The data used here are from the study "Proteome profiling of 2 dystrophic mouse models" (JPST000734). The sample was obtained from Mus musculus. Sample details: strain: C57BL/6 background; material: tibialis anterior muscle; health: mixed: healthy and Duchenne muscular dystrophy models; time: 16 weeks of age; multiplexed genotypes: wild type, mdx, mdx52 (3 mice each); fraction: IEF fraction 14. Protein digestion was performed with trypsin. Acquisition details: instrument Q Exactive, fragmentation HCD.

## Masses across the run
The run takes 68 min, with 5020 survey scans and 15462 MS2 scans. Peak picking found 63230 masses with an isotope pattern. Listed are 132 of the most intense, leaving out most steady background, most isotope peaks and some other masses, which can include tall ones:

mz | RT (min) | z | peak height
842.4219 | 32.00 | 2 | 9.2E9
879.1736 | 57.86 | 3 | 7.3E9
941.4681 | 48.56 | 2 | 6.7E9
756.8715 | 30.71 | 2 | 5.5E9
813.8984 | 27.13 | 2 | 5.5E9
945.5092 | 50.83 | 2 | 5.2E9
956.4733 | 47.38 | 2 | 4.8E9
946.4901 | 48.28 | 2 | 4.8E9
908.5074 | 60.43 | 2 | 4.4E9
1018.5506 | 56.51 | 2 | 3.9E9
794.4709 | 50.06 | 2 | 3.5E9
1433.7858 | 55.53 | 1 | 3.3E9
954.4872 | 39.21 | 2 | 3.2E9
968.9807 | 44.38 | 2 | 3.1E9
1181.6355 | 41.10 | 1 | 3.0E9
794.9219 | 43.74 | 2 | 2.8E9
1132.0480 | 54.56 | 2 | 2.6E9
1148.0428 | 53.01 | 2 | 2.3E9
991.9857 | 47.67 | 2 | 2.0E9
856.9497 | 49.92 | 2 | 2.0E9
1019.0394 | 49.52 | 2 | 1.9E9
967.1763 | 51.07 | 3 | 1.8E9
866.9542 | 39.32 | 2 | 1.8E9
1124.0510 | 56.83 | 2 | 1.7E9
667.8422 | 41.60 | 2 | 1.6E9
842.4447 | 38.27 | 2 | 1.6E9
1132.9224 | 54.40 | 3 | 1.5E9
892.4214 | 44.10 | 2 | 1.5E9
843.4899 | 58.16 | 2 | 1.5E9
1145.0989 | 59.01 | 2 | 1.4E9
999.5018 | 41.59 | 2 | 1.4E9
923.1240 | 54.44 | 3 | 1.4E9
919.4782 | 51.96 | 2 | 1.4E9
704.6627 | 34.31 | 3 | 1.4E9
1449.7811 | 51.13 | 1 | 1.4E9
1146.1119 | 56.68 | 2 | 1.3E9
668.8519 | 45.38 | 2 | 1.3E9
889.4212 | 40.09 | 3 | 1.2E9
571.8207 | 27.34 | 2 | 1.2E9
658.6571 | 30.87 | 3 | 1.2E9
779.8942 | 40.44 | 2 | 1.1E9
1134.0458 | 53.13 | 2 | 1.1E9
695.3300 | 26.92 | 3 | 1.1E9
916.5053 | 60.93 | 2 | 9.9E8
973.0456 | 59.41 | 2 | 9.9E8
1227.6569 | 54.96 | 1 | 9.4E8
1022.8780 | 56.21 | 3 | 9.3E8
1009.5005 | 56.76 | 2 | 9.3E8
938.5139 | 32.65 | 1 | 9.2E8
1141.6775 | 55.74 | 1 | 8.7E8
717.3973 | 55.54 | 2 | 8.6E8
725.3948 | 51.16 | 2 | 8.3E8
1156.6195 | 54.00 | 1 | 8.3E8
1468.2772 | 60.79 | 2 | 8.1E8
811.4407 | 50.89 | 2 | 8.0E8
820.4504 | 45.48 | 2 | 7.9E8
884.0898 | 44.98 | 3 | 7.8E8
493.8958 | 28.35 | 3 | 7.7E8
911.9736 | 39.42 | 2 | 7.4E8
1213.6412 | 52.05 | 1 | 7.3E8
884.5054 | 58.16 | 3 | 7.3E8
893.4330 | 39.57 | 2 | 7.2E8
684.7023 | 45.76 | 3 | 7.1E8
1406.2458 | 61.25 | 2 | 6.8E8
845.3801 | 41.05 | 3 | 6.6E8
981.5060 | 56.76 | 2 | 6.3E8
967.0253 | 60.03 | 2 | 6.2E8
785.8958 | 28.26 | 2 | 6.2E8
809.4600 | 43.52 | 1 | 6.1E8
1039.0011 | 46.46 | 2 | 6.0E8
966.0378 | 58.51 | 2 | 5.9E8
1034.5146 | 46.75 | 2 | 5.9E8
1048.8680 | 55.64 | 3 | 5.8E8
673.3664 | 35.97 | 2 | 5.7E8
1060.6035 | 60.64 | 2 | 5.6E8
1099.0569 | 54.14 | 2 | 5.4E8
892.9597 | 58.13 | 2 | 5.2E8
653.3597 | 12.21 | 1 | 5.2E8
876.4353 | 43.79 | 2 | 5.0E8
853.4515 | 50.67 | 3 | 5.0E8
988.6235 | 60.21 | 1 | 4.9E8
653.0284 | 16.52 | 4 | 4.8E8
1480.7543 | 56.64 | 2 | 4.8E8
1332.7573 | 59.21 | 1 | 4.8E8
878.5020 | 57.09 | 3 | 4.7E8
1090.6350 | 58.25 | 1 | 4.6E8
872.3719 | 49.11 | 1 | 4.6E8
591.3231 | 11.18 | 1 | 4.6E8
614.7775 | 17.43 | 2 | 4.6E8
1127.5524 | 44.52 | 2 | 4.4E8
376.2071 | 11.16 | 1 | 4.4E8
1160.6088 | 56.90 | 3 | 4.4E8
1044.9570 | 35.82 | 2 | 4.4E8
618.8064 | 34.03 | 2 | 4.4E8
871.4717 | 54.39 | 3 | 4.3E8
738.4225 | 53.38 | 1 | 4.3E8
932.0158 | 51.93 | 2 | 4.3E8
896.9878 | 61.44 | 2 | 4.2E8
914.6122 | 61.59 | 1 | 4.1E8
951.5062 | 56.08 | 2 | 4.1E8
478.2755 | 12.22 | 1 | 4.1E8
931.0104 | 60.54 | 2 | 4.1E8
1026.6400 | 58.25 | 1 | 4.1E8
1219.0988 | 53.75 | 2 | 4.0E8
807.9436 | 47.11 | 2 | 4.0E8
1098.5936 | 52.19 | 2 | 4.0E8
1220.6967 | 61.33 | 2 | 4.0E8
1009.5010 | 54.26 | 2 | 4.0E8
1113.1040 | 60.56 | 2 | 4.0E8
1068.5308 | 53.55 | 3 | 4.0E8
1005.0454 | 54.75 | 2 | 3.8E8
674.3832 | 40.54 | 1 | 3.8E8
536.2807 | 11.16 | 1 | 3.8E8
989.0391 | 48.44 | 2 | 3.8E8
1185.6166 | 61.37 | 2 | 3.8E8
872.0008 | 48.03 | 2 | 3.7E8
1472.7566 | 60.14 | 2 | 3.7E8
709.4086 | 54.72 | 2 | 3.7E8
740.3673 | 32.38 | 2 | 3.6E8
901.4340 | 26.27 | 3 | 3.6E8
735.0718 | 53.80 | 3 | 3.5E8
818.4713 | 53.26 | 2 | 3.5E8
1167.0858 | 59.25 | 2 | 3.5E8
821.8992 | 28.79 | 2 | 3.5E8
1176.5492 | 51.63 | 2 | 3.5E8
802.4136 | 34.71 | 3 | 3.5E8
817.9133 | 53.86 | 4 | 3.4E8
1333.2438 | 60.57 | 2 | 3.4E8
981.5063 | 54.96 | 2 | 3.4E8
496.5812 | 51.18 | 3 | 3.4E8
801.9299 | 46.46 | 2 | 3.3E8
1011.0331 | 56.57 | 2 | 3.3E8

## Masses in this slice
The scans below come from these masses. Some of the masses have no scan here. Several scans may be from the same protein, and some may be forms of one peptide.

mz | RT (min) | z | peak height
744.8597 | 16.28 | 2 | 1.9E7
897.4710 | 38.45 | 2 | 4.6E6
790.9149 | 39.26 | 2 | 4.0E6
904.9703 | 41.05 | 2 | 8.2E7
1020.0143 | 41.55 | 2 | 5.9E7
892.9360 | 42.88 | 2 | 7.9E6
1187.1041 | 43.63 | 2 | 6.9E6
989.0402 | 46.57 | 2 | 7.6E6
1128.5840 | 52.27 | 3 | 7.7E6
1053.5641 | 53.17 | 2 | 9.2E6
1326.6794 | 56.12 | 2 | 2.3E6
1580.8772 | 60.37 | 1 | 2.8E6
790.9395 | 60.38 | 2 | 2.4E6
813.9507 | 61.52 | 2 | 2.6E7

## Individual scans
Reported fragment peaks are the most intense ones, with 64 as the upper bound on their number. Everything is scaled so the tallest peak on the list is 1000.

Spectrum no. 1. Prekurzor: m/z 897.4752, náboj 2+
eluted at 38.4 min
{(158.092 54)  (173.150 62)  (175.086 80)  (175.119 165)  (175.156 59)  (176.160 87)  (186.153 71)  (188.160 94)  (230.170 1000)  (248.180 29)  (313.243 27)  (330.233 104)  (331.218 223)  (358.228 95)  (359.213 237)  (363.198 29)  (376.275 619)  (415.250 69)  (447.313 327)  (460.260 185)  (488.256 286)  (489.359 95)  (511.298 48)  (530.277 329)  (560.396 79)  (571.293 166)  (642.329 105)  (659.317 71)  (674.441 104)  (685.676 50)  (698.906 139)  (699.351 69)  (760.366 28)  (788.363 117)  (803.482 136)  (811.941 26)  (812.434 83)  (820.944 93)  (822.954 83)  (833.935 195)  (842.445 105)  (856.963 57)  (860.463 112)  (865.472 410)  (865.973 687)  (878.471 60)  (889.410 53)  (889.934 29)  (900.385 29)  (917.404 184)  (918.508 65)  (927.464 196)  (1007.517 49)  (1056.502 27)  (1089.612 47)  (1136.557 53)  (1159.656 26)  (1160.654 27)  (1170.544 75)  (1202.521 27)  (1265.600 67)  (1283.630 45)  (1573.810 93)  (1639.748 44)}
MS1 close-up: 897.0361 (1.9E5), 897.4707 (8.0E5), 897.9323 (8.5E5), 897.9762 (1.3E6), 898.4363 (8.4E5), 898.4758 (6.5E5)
Peak identities:
y1+ +K[TMT6plex]	376.28
y2+ +A	447.31
y3+ +I	560.40
y4+ +N	674.44
y5+ +E	803.48
y6+ +D	918.51
y9+ +AGL	1159.66
b1+ +[TMT6plex]-E	359.21
b2+ +E	488.26
b3-CH4SO+	571.29
b4-CH4SO+	642.33
b5-CH4SO+	699.35
b6-CH4SO+	812.43
b7-CH4SO+	927.46
b8-CH4SO+	1056.50
b9-CH4SO+	1170.54
b10-CH4SO+	1283.63
a1+	331.22
a2+	460.26
parent-CH4SO++	865.47
intact tag	230.17
parent-CH4SO++ isotope	865.97
y9+ isotope	1160.65
Peptide matches:
1. [TMT6plex]-EEM[Oxidation]AGLDENIAK[TMT6plex] (very high)
Source protein: Myosin-4 (Myh4, Q5SX39) (or a close relative)

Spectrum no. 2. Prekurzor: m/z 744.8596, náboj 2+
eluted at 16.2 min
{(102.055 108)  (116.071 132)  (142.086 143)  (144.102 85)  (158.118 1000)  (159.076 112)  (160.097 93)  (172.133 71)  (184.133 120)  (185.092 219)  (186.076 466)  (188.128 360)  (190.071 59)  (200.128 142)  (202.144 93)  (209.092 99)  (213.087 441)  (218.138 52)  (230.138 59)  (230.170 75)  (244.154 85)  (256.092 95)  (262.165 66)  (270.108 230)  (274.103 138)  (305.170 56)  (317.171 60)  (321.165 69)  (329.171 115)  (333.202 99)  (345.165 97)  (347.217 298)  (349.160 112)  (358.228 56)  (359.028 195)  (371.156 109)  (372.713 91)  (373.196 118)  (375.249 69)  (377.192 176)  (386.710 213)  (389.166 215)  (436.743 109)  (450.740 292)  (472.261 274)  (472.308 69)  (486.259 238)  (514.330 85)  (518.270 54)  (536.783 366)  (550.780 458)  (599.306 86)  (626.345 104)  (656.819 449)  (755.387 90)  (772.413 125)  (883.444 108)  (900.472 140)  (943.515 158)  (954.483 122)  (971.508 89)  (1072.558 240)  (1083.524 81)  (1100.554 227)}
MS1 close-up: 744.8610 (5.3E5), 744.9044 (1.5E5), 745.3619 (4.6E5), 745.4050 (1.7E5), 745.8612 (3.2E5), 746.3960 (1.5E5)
Peak identities:
y4+	389.17
b1+ +[TMT6plex]-Q	358.23
b2+ +R	514.33
b4+ +EE	772.41
b5+ +Q	900.47
b5++	450.74
b6+ +A	971.51
b6++	486.26
b7+ +E	1100.55
b7++	550.78
b8++ +P	599.31
b9++ +D	656.82
y1-H2O+	102.06
y2-H2O+	159.08
y3-H2O+	274.10
y4-H2O+	371.16
b3-NH3+	626.35
b4-NH3+	755.39
b5-NH3+	883.44
b6-NH3+	954.48
b7-NH3+	1083.52
a6+	943.52
a7+	1072.56
internal-PDG	270.11
intact tag	230.17
Peptide matches:
1. [TMT6plex]-QREEQAEPDGT (very high)
Source protein: Myosin-4 (Myh4, Q5SX39) (or a close relative)

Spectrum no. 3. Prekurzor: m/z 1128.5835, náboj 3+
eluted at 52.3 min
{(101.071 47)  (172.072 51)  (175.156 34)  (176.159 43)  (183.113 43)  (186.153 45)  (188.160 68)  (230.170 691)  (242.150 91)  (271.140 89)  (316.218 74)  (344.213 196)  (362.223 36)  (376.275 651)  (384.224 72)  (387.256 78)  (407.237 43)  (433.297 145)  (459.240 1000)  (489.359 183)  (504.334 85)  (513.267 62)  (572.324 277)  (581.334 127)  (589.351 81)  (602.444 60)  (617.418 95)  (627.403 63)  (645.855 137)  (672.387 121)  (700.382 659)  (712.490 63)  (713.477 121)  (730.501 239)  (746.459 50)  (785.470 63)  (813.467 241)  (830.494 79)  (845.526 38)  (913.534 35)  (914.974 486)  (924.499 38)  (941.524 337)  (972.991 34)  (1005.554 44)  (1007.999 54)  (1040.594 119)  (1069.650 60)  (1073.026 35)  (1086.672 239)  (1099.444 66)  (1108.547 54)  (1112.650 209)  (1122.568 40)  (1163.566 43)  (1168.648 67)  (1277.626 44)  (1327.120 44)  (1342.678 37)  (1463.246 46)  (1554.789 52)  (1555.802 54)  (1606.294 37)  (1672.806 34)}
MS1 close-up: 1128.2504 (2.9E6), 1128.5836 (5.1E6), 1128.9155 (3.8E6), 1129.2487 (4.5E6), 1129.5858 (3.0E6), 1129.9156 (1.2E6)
Peak identities: none
Peptide matches: unidentified

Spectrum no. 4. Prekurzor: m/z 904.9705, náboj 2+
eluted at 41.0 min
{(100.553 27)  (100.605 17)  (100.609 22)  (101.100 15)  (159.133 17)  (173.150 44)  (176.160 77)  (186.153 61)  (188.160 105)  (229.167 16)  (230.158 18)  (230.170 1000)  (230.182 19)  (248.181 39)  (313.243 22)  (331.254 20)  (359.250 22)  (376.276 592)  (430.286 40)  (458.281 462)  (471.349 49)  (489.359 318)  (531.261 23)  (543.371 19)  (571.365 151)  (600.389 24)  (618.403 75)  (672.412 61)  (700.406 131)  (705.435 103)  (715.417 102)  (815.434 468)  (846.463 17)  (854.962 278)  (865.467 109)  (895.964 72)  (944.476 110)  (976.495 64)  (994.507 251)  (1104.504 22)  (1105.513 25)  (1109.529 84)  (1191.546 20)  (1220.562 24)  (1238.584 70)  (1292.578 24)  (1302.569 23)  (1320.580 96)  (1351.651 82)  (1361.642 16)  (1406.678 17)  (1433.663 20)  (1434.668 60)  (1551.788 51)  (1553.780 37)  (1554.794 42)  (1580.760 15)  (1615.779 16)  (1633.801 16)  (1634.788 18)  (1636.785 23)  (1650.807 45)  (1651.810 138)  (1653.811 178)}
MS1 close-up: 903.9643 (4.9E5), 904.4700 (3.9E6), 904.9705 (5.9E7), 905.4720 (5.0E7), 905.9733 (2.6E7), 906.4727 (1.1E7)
Peak identities:
y1+ +K[TMT6plex]	376.28
y2+ +L	489.36
y3+ +E	618.40
y4+ +S	705.44
y5+ +C[Carbamidomethyl]	865.47
y6+ +E	994.51
y7+ +D	1109.53
y8+ +E	1238.58
y9+ +L	1351.65
b1+ +[TMT6plex]-K[Succinyl]	458.28
b2+ +L	571.37
b3+ +E	700.41
b4+ +D	815.43
b5+ +E	944.48
b6+ +C[Carbamidomethyl]	1104.50
b7+ +S	1191.55
b8+ +E	1320.58
b9+ +L	1433.66
y1-NH3+	359.25
y2-H2O+	471.35
y3-H2O+	600.39
y6-H2O+	976.50
y8-H2O+	1220.56
b8-H2O+	1302.57
a1+	430.29
a2+	543.37
a3+	672.41
a8+	1292.58
parent-H2O++	895.96
intact tag	230.17
b6+ isotope	1105.51
Peptide matches:
1. [TMT6plex]-K[Succinyl]LEDEC[Carbamidomethyl]SELK[TMT6plex] (high)
Source protein: Myosin-4 (Myh4, Q5SX39) (or a close relative)

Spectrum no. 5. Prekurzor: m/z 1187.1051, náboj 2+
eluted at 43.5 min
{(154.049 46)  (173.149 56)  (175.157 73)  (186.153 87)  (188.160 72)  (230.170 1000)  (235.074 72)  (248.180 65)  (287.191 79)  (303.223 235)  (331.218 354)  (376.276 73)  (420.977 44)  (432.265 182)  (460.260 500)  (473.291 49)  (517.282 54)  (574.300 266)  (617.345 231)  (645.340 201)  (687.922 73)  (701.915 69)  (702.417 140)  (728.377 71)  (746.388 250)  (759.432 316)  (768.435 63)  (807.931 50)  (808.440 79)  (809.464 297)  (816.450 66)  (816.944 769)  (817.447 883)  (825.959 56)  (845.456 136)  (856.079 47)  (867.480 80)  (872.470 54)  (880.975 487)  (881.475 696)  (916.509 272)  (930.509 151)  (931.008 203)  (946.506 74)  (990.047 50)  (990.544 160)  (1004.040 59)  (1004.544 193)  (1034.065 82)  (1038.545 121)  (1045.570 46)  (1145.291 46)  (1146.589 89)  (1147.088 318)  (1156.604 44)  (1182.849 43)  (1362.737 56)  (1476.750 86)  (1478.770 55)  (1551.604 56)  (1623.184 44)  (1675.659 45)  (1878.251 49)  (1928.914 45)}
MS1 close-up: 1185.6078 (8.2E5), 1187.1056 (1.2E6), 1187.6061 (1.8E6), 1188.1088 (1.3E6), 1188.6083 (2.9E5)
Peak identities:
b1+ +[TMT6plex]-T	331.22
b2+ +E	460.26
b3+ +G	517.28
b4+ +G	574.30
b5+ +A	645.34
b6+ +T	746.39
b7+ +V	845.46
b8+ +T	946.51
b9+ +V	1045.57
b10++ +K[TMT6plex]	701.92
b11++ +D	759.43
b12++ +D	816.94
b13++ +Q	880.98
b14++ +V	930.51
b15++ +F	1004.04
b6-H2O+	728.38
b16-H2O++	1038.55
a1+	303.22
a2+	432.27
a5+	617.35
internal-SM[Oxidation]	235.07
internal-K[TMT6plex]D	473.29
intact tag	230.17
b12++ isotope	817.45
b13++ isotope	881.48
b14++ isotope	931.01
Peptide matches:
1. [TMT6plex]-TEGGATVTVK[TMT6plex]DDQVFSM[Oxidation]N (very high)
Source protein: Myosin-4 (Myh4, Q5SX39)

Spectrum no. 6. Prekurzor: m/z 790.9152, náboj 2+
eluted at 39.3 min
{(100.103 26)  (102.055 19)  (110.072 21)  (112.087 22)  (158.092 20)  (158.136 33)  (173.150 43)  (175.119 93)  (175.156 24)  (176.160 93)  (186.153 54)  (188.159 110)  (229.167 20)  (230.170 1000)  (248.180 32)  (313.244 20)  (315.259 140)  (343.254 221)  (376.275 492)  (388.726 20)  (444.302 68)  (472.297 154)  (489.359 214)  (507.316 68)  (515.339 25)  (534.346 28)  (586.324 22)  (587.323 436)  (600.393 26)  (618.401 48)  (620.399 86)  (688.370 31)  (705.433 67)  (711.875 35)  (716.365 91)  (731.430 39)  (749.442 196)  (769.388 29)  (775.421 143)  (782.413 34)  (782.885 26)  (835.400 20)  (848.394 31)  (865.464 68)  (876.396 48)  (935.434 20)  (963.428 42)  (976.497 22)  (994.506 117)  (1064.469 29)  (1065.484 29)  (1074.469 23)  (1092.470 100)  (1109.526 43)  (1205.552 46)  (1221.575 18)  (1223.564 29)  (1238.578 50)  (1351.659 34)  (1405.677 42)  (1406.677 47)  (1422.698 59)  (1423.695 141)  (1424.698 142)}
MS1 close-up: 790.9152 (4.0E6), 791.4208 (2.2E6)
Against scan 4, this peptide measures about 228.11 Da lighter. Shared peaks include scan 4's y1+, y2+, y3+, y4+, y5+, y6+, y7+ and y8+. Shifted by that mass: scan 4's b2+ to 343.25 (b1+ here), b3+ to 472.30 (b2+ here), b4+ to 587.32 (b3+ here), b5+ to 716.37 (b4+ here), b6+ to 876.40 (b5+ here).
Peak identities:
y1+ +K[TMT6plex]	376.28
y2+ +L	489.36
y3+ +E	618.40
y4+ +S	705.43
y5+ +C[Carbamidomethyl]	865.46
y6+ +E	994.51
y7+ +D	1109.53
y8+ +E	1238.58
b1+ +[TMT6plex]-L	343.25
b2+ +E	472.30
b3+ +D	587.32
b4+ +E	716.37
b5+ +C[Carbamidomethyl]	876.40
b6+ +S	963.43
b7+ +E	1092.47
b8+ +L	1205.55
y3-H2O+	600.39
y6-H2O+	976.50
b7-H2O+	1074.47
a1+	315.26
a2+	444.30
a4+	688.37
a6+	935.43
a7+	1064.47
immonium E	102.06
intact tag	230.17
Peptide matches:
1. [TMT6plex]-LEDEC[Carbamidomethyl]SELK[TMT6plex] (very high)
Source protein: Myosin-4 (Myh4, Q5SX39) (or a close relative)

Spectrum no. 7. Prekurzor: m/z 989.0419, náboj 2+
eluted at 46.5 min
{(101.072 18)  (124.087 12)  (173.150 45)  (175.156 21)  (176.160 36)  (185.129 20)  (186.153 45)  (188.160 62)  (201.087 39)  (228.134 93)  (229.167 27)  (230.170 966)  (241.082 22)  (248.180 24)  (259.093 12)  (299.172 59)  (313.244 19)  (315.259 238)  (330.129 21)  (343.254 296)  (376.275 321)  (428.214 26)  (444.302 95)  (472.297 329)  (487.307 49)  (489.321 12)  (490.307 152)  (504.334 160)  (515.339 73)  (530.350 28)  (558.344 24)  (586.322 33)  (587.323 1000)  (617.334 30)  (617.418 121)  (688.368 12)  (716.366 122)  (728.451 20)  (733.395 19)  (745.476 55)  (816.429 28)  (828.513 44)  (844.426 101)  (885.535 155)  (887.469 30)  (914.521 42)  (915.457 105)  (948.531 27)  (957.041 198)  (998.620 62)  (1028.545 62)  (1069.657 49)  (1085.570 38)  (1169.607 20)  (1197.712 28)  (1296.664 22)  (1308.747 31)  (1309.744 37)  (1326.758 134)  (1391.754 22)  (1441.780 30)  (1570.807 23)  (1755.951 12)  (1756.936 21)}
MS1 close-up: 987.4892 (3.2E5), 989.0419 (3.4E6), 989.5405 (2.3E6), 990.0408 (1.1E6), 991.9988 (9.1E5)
Peak identities:
y1+ +K[TMT6plex]	376.28
y2+ +Q	504.33
y3+ +L	617.42
y4+ +Q	745.48
b1+ +[TMT6plex]-I	343.25
b2+ +E	472.30
b3+ +D	587.32
b4+ +E	716.37
b5+ +Q	844.43
b6+ +A	915.46
b7+ +L	1028.55
b8+ +G	1085.57
y2-NH3+	487.31
y4-NH3+	728.45
y5-CH4SO+	828.51
y6-CH4SO+	885.54
y7-CH4SO+	998.62
y8-CH4SO+	1069.66
y9-CH4SO+	1197.71
y10-CH4SO+	1326.76
y11-CH4SO+	1441.78
b10-CH4SO+	1296.66
a1+	315.26
a2+	444.30
a4+	688.37
a5+	816.43
a6+	887.47
parent-CH4SO++	957.04
internal-AL	185.13
immonium Q	101.07
intact tag	230.17
Peptide matches:
1. [TMT6plex]-IEDEQALGM[Oxidation]QLQK[TMT6plex] (very high)
Source protein: Myosin-4 (Myh4, Q5SX39) (or a close relative)

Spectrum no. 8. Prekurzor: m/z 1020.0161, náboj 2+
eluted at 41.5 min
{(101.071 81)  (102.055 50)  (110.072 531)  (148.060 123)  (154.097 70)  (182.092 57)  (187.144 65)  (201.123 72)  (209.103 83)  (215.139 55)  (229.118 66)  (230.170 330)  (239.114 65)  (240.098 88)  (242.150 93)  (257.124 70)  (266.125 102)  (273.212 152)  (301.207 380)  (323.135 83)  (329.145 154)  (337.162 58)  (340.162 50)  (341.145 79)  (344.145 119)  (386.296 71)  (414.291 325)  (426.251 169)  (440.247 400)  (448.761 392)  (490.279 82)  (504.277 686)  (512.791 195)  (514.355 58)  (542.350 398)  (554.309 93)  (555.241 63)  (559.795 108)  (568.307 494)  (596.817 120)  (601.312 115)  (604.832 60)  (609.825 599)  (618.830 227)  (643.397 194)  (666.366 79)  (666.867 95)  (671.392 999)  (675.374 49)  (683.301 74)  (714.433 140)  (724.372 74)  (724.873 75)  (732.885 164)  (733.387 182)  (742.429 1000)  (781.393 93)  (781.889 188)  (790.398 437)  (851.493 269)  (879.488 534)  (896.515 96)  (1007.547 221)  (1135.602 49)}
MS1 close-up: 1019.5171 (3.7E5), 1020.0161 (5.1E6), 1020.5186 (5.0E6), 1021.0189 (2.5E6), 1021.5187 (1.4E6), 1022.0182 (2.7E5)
Peak identities:
y1+ +E	148.06
b1+ +[TMT6plex]-A	301.21
b2+ +L	414.29
b3+ +Q	542.35
b4+ +E	671.39
b5+ +A	742.43
b6+ +H	879.49
b7+ +Q	1007.55
b8+ +Q	1135.60
b8++	568.31
b9++ +T	618.83
b10++ +L	675.37
b11++ +D	732.89
b12++ +D	790.40
y3-H2O+	329.15
b8-NH3++	559.80
b9-H2O++	609.83
b10-H2O++	666.37
b11-NH3++	724.37
b12-H2O++	781.39
b12-NH3++	781.89
a1+	273.21
a2+	386.30
a3+	514.36
a4+	643.40
a5+	714.43
a6+	851.49
internal-TL-CO	187.14
internal-LD-CO	201.12
internal-AH	209.10
internal-TL	215.14
internal-LD	229.12
internal-LQ	242.15
internal-QQ	257.12
internal-HQ	266.13
internal-AHQ	337.16
internal-LDD	344.15
immonium Q	101.07
immonium E	102.06
immonium H	110.07
intact tag	230.17
b10-H2O++ isotope	666.87
b11-NH3++ isotope	724.87
b11++ isotope	733.39
Peptide matches:
1. [TMT6plex]-ALQEAHQQTLDDLQAE (very high)
Source protein: Myosin-4 (Myh4, Q5SX39) (or a close relative)

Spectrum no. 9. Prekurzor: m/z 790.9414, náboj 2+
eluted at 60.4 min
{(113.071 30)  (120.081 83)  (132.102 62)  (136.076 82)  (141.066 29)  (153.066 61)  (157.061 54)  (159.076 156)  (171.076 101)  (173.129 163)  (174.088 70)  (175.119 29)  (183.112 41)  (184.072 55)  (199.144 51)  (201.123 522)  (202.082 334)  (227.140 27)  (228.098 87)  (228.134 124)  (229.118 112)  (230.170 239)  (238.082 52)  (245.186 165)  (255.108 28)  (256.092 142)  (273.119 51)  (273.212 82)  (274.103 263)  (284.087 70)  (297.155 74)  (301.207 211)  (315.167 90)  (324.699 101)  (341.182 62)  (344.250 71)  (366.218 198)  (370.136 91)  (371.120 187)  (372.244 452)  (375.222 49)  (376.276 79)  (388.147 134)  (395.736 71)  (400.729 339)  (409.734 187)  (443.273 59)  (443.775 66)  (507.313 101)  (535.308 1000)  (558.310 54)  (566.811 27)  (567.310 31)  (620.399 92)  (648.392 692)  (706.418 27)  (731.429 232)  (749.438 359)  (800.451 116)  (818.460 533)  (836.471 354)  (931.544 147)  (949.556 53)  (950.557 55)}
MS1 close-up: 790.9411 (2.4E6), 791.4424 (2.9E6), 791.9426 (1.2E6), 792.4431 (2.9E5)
Peak identities:
y1+ +L	132.10
y2+ +L	245.19
b1+ +[TMT6plex]-A	301.21
b2+ +A	372.24
b3+ +Y	535.31
b4+ +L	648.39
b5+ +T	749.44
b6+ +S	836.47
b7+ +L	949.56
b5-H2O+	731.43
b6-H2O+	818.46
b7-H2O+	931.54
a1+	273.21
a2+	344.25
a3+	507.31
a4+	620.40
internal-SA-H2O	141.07
internal-SA	159.08
internal-SL-CO	173.13
internal-NS-CO	174.09
internal-SL-H2O	183.11
internal-NS-H2O	184.07
internal-SL	201.12
internal-NS	202.08
internal-LN	228.13
internal-DL	229.12
internal-NSA-H2O	255.11
internal-SAD-H2O	256.09
internal-NSA	273.12
internal-SAD	274.10
internal-SLN-H2O	297.16
internal-SLN	315.17
internal-NSAD	388.15
immonium Y	136.08
intact tag	230.17
b7+ isotope	950.56
Peptide matches:
1. [TMT6plex]-AAYLTSLNSADLL (very high)
Source protein: Myosin-4 (Myh4, Q5SX39)

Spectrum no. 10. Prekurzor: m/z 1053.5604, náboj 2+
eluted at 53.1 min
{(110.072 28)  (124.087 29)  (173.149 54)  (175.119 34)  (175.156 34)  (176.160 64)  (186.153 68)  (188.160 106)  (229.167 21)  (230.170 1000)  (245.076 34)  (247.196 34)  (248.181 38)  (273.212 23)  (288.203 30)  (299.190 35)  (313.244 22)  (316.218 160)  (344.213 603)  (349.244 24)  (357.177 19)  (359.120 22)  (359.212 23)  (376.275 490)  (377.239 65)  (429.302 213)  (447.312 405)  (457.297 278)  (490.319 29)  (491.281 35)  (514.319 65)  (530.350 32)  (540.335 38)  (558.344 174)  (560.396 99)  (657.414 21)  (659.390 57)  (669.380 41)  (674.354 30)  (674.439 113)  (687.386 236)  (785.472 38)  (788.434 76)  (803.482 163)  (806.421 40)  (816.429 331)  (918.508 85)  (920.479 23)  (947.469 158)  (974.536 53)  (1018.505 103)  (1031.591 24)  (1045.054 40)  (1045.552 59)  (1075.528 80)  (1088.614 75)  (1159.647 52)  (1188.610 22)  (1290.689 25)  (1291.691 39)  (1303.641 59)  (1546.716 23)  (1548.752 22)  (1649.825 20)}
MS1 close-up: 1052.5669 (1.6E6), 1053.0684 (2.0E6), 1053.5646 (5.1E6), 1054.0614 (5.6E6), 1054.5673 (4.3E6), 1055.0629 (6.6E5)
Against scan 1, the neutral mass is about 312.17 Da heavier. Shared peaks include that scan's y1+, y2+, y3+, y4+, y5+, y6+ and y9+.
Peak identities:
y1+ +K[TMT6plex]	376.28
y2+ +A	447.31
y3+ +I	560.40
y4+ +N	674.44
y5+ +E	803.48
y6+ +D	918.51
y7+ +L	1031.59
y8+ +G	1088.61
y9+ +A	1159.65
y10+ +M	1290.69
y13+ +TEE	1649.83
b1+ +[TMT6plex]-N	344.21
b2+ +L	457.30
b3+ +T	558.34
b4+ +E	687.39
b5+ +E	816.43
b6+ +M	947.47
b7+ +A	1018.51
b8+ +G	1075.53
b9+ +L	1188.61
b10+ +D	1303.64
b12+ +EN	1546.72
y4-NH3+	657.41
y5-H2O+	785.47
b3-H2O+	540.34
b4-H2O+	669.38
a1+	316.22
a2+	429.30
a3+	530.35
a4+	659.39
a5+	788.43
parent-NH3++	1045.05
internal-DE	245.08
internal-ENI	357.18
internal-DEN	359.12
intact tag	230.17
parent-NH3++ isotope	1045.55
y10+ isotope	1291.69
Peptide matches:
1. [TMT6plex]-NLTEEMAGLDENIAK[TMT6plex] (very high)
Source protein: Myosin-4 (Myh4, Q5SX39) (or a close relative)

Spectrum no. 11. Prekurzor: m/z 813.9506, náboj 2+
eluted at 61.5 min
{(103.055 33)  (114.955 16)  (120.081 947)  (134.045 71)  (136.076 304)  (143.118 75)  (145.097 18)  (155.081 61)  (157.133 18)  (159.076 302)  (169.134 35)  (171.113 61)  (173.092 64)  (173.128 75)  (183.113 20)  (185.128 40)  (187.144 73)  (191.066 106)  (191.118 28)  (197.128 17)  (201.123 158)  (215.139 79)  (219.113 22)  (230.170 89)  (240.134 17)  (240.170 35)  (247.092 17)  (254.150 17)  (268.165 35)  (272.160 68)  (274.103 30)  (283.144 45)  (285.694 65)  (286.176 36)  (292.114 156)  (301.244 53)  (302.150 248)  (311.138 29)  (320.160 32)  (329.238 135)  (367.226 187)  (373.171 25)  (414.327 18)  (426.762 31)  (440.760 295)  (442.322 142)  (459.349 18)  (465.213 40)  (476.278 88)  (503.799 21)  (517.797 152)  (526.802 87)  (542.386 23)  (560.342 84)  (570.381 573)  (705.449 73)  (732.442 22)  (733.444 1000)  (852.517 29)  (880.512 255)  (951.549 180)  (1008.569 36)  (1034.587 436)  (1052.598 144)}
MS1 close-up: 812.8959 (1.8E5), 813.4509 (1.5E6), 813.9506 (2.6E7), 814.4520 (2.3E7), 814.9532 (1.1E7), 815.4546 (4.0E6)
Peak identities:
y1+ +D	134.05
y2+ +G	191.07
y3+ +T	292.11
b1+ +[TMT6plex]-V	329.24
b2+ +I	442.32
b3+ +Q	570.38
b4+ +Y	733.44
b5+ +F	880.51
b6+ +A	951.55
b7+ +T	1052.60
y3-H2O+	274.10
y4-H2O+	373.17
b7-H2O+	1034.59
a1+	301.24
a2+	414.33
a3+	542.39
a4+	705.45
a5+	852.52
internal-AV-CO	143.12
internal-AT-CO	145.10
internal-AT-H2O	155.08
internal-IA-CO	157.13
internal-TG	159.08
internal-AV	171.11
internal-AT	173.09
internal-VT-CO	173.13
internal-VT-H2O	183.11
internal-IA	185.13
internal-TI-CO	187.14
internal-FA-CO	191.12
internal-TI-H2O	197.13
internal-VT	201.12
internal-TI	215.14
internal-FA	219.11
internal-AVT-H2O	254.15
internal-ATI-H2O	268.17
internal-AVT	272.16
internal-YF-CO	283.14
internal-ATI	286.18
internal-FAT-H2O	302.15
internal-YF	311.14
internal-FAT	320.16
immonium F	120.08
immonium Y	136.08
intact tag	230.17
Peptide matches:
1. [TMT6plex]-VIQYFATIAVTGD (very high)
Source protein: Myosin-4 (Myh4, Q5SX39) (or a close relative)

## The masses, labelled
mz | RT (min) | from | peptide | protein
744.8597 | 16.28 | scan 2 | [TMT6plex]-QREEQAEPDGT | Myh4 (or a close relative)
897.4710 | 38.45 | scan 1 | [TMT6plex]-EEM[Oxidation]AGLDENIAK[TMT6plex] | Myh4 (or a close relative)
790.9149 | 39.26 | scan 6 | [TMT6plex]-LEDEC[Carbamidomethyl]SELK[TMT6plex] | Myh4 (or a close relative)
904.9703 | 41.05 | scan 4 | [TMT6plex]-K[Succinyl]LEDEC[Carbamidomethyl]SELK[TMT6plex] | Myh4 (or a close relative)
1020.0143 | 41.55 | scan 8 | [TMT6plex]-ALQEAHQQTLDDLQAE | Myh4 (or a close relative)
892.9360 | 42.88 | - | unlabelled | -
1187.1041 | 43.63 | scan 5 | [TMT6plex]-TEGGATVTVK[TMT6plex]DDQVFSM[Oxidation]N | Myh4
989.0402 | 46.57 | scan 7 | [TMT6plex]-IEDEQALGM[Oxidation]QLQK[TMT6plex] | Myh4 (or a close relative)
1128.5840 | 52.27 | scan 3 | unlabelled | -
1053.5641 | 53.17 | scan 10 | [TMT6plex]-NLTEEMAGLDENIAK[TMT6plex] | Myh4 (or a close relative)
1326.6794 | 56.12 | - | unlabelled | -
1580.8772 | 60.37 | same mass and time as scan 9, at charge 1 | [TMT6plex]-AAYLTSLNSADLL | Myh4
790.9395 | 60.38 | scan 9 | [TMT6plex]-AAYLTSLNSADLL | Myh4
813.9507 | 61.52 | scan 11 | [TMT6plex]-VIQYFATIAVTGD | Myh4 (or a close relative)

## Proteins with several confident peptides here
- Scans 1, 2, 4, 5, 6, 7, 8, 9, 10 and 11: 10 peptides of Myosin-4 (Myh4, Q5SX39). These scans cover residues 64-81, 192-204, 371-381, 387-399, 946-955, 981-995, 1002-1017 and 1098-1110 of its 1939 residues. 8 of the peptides could also come from a close relative.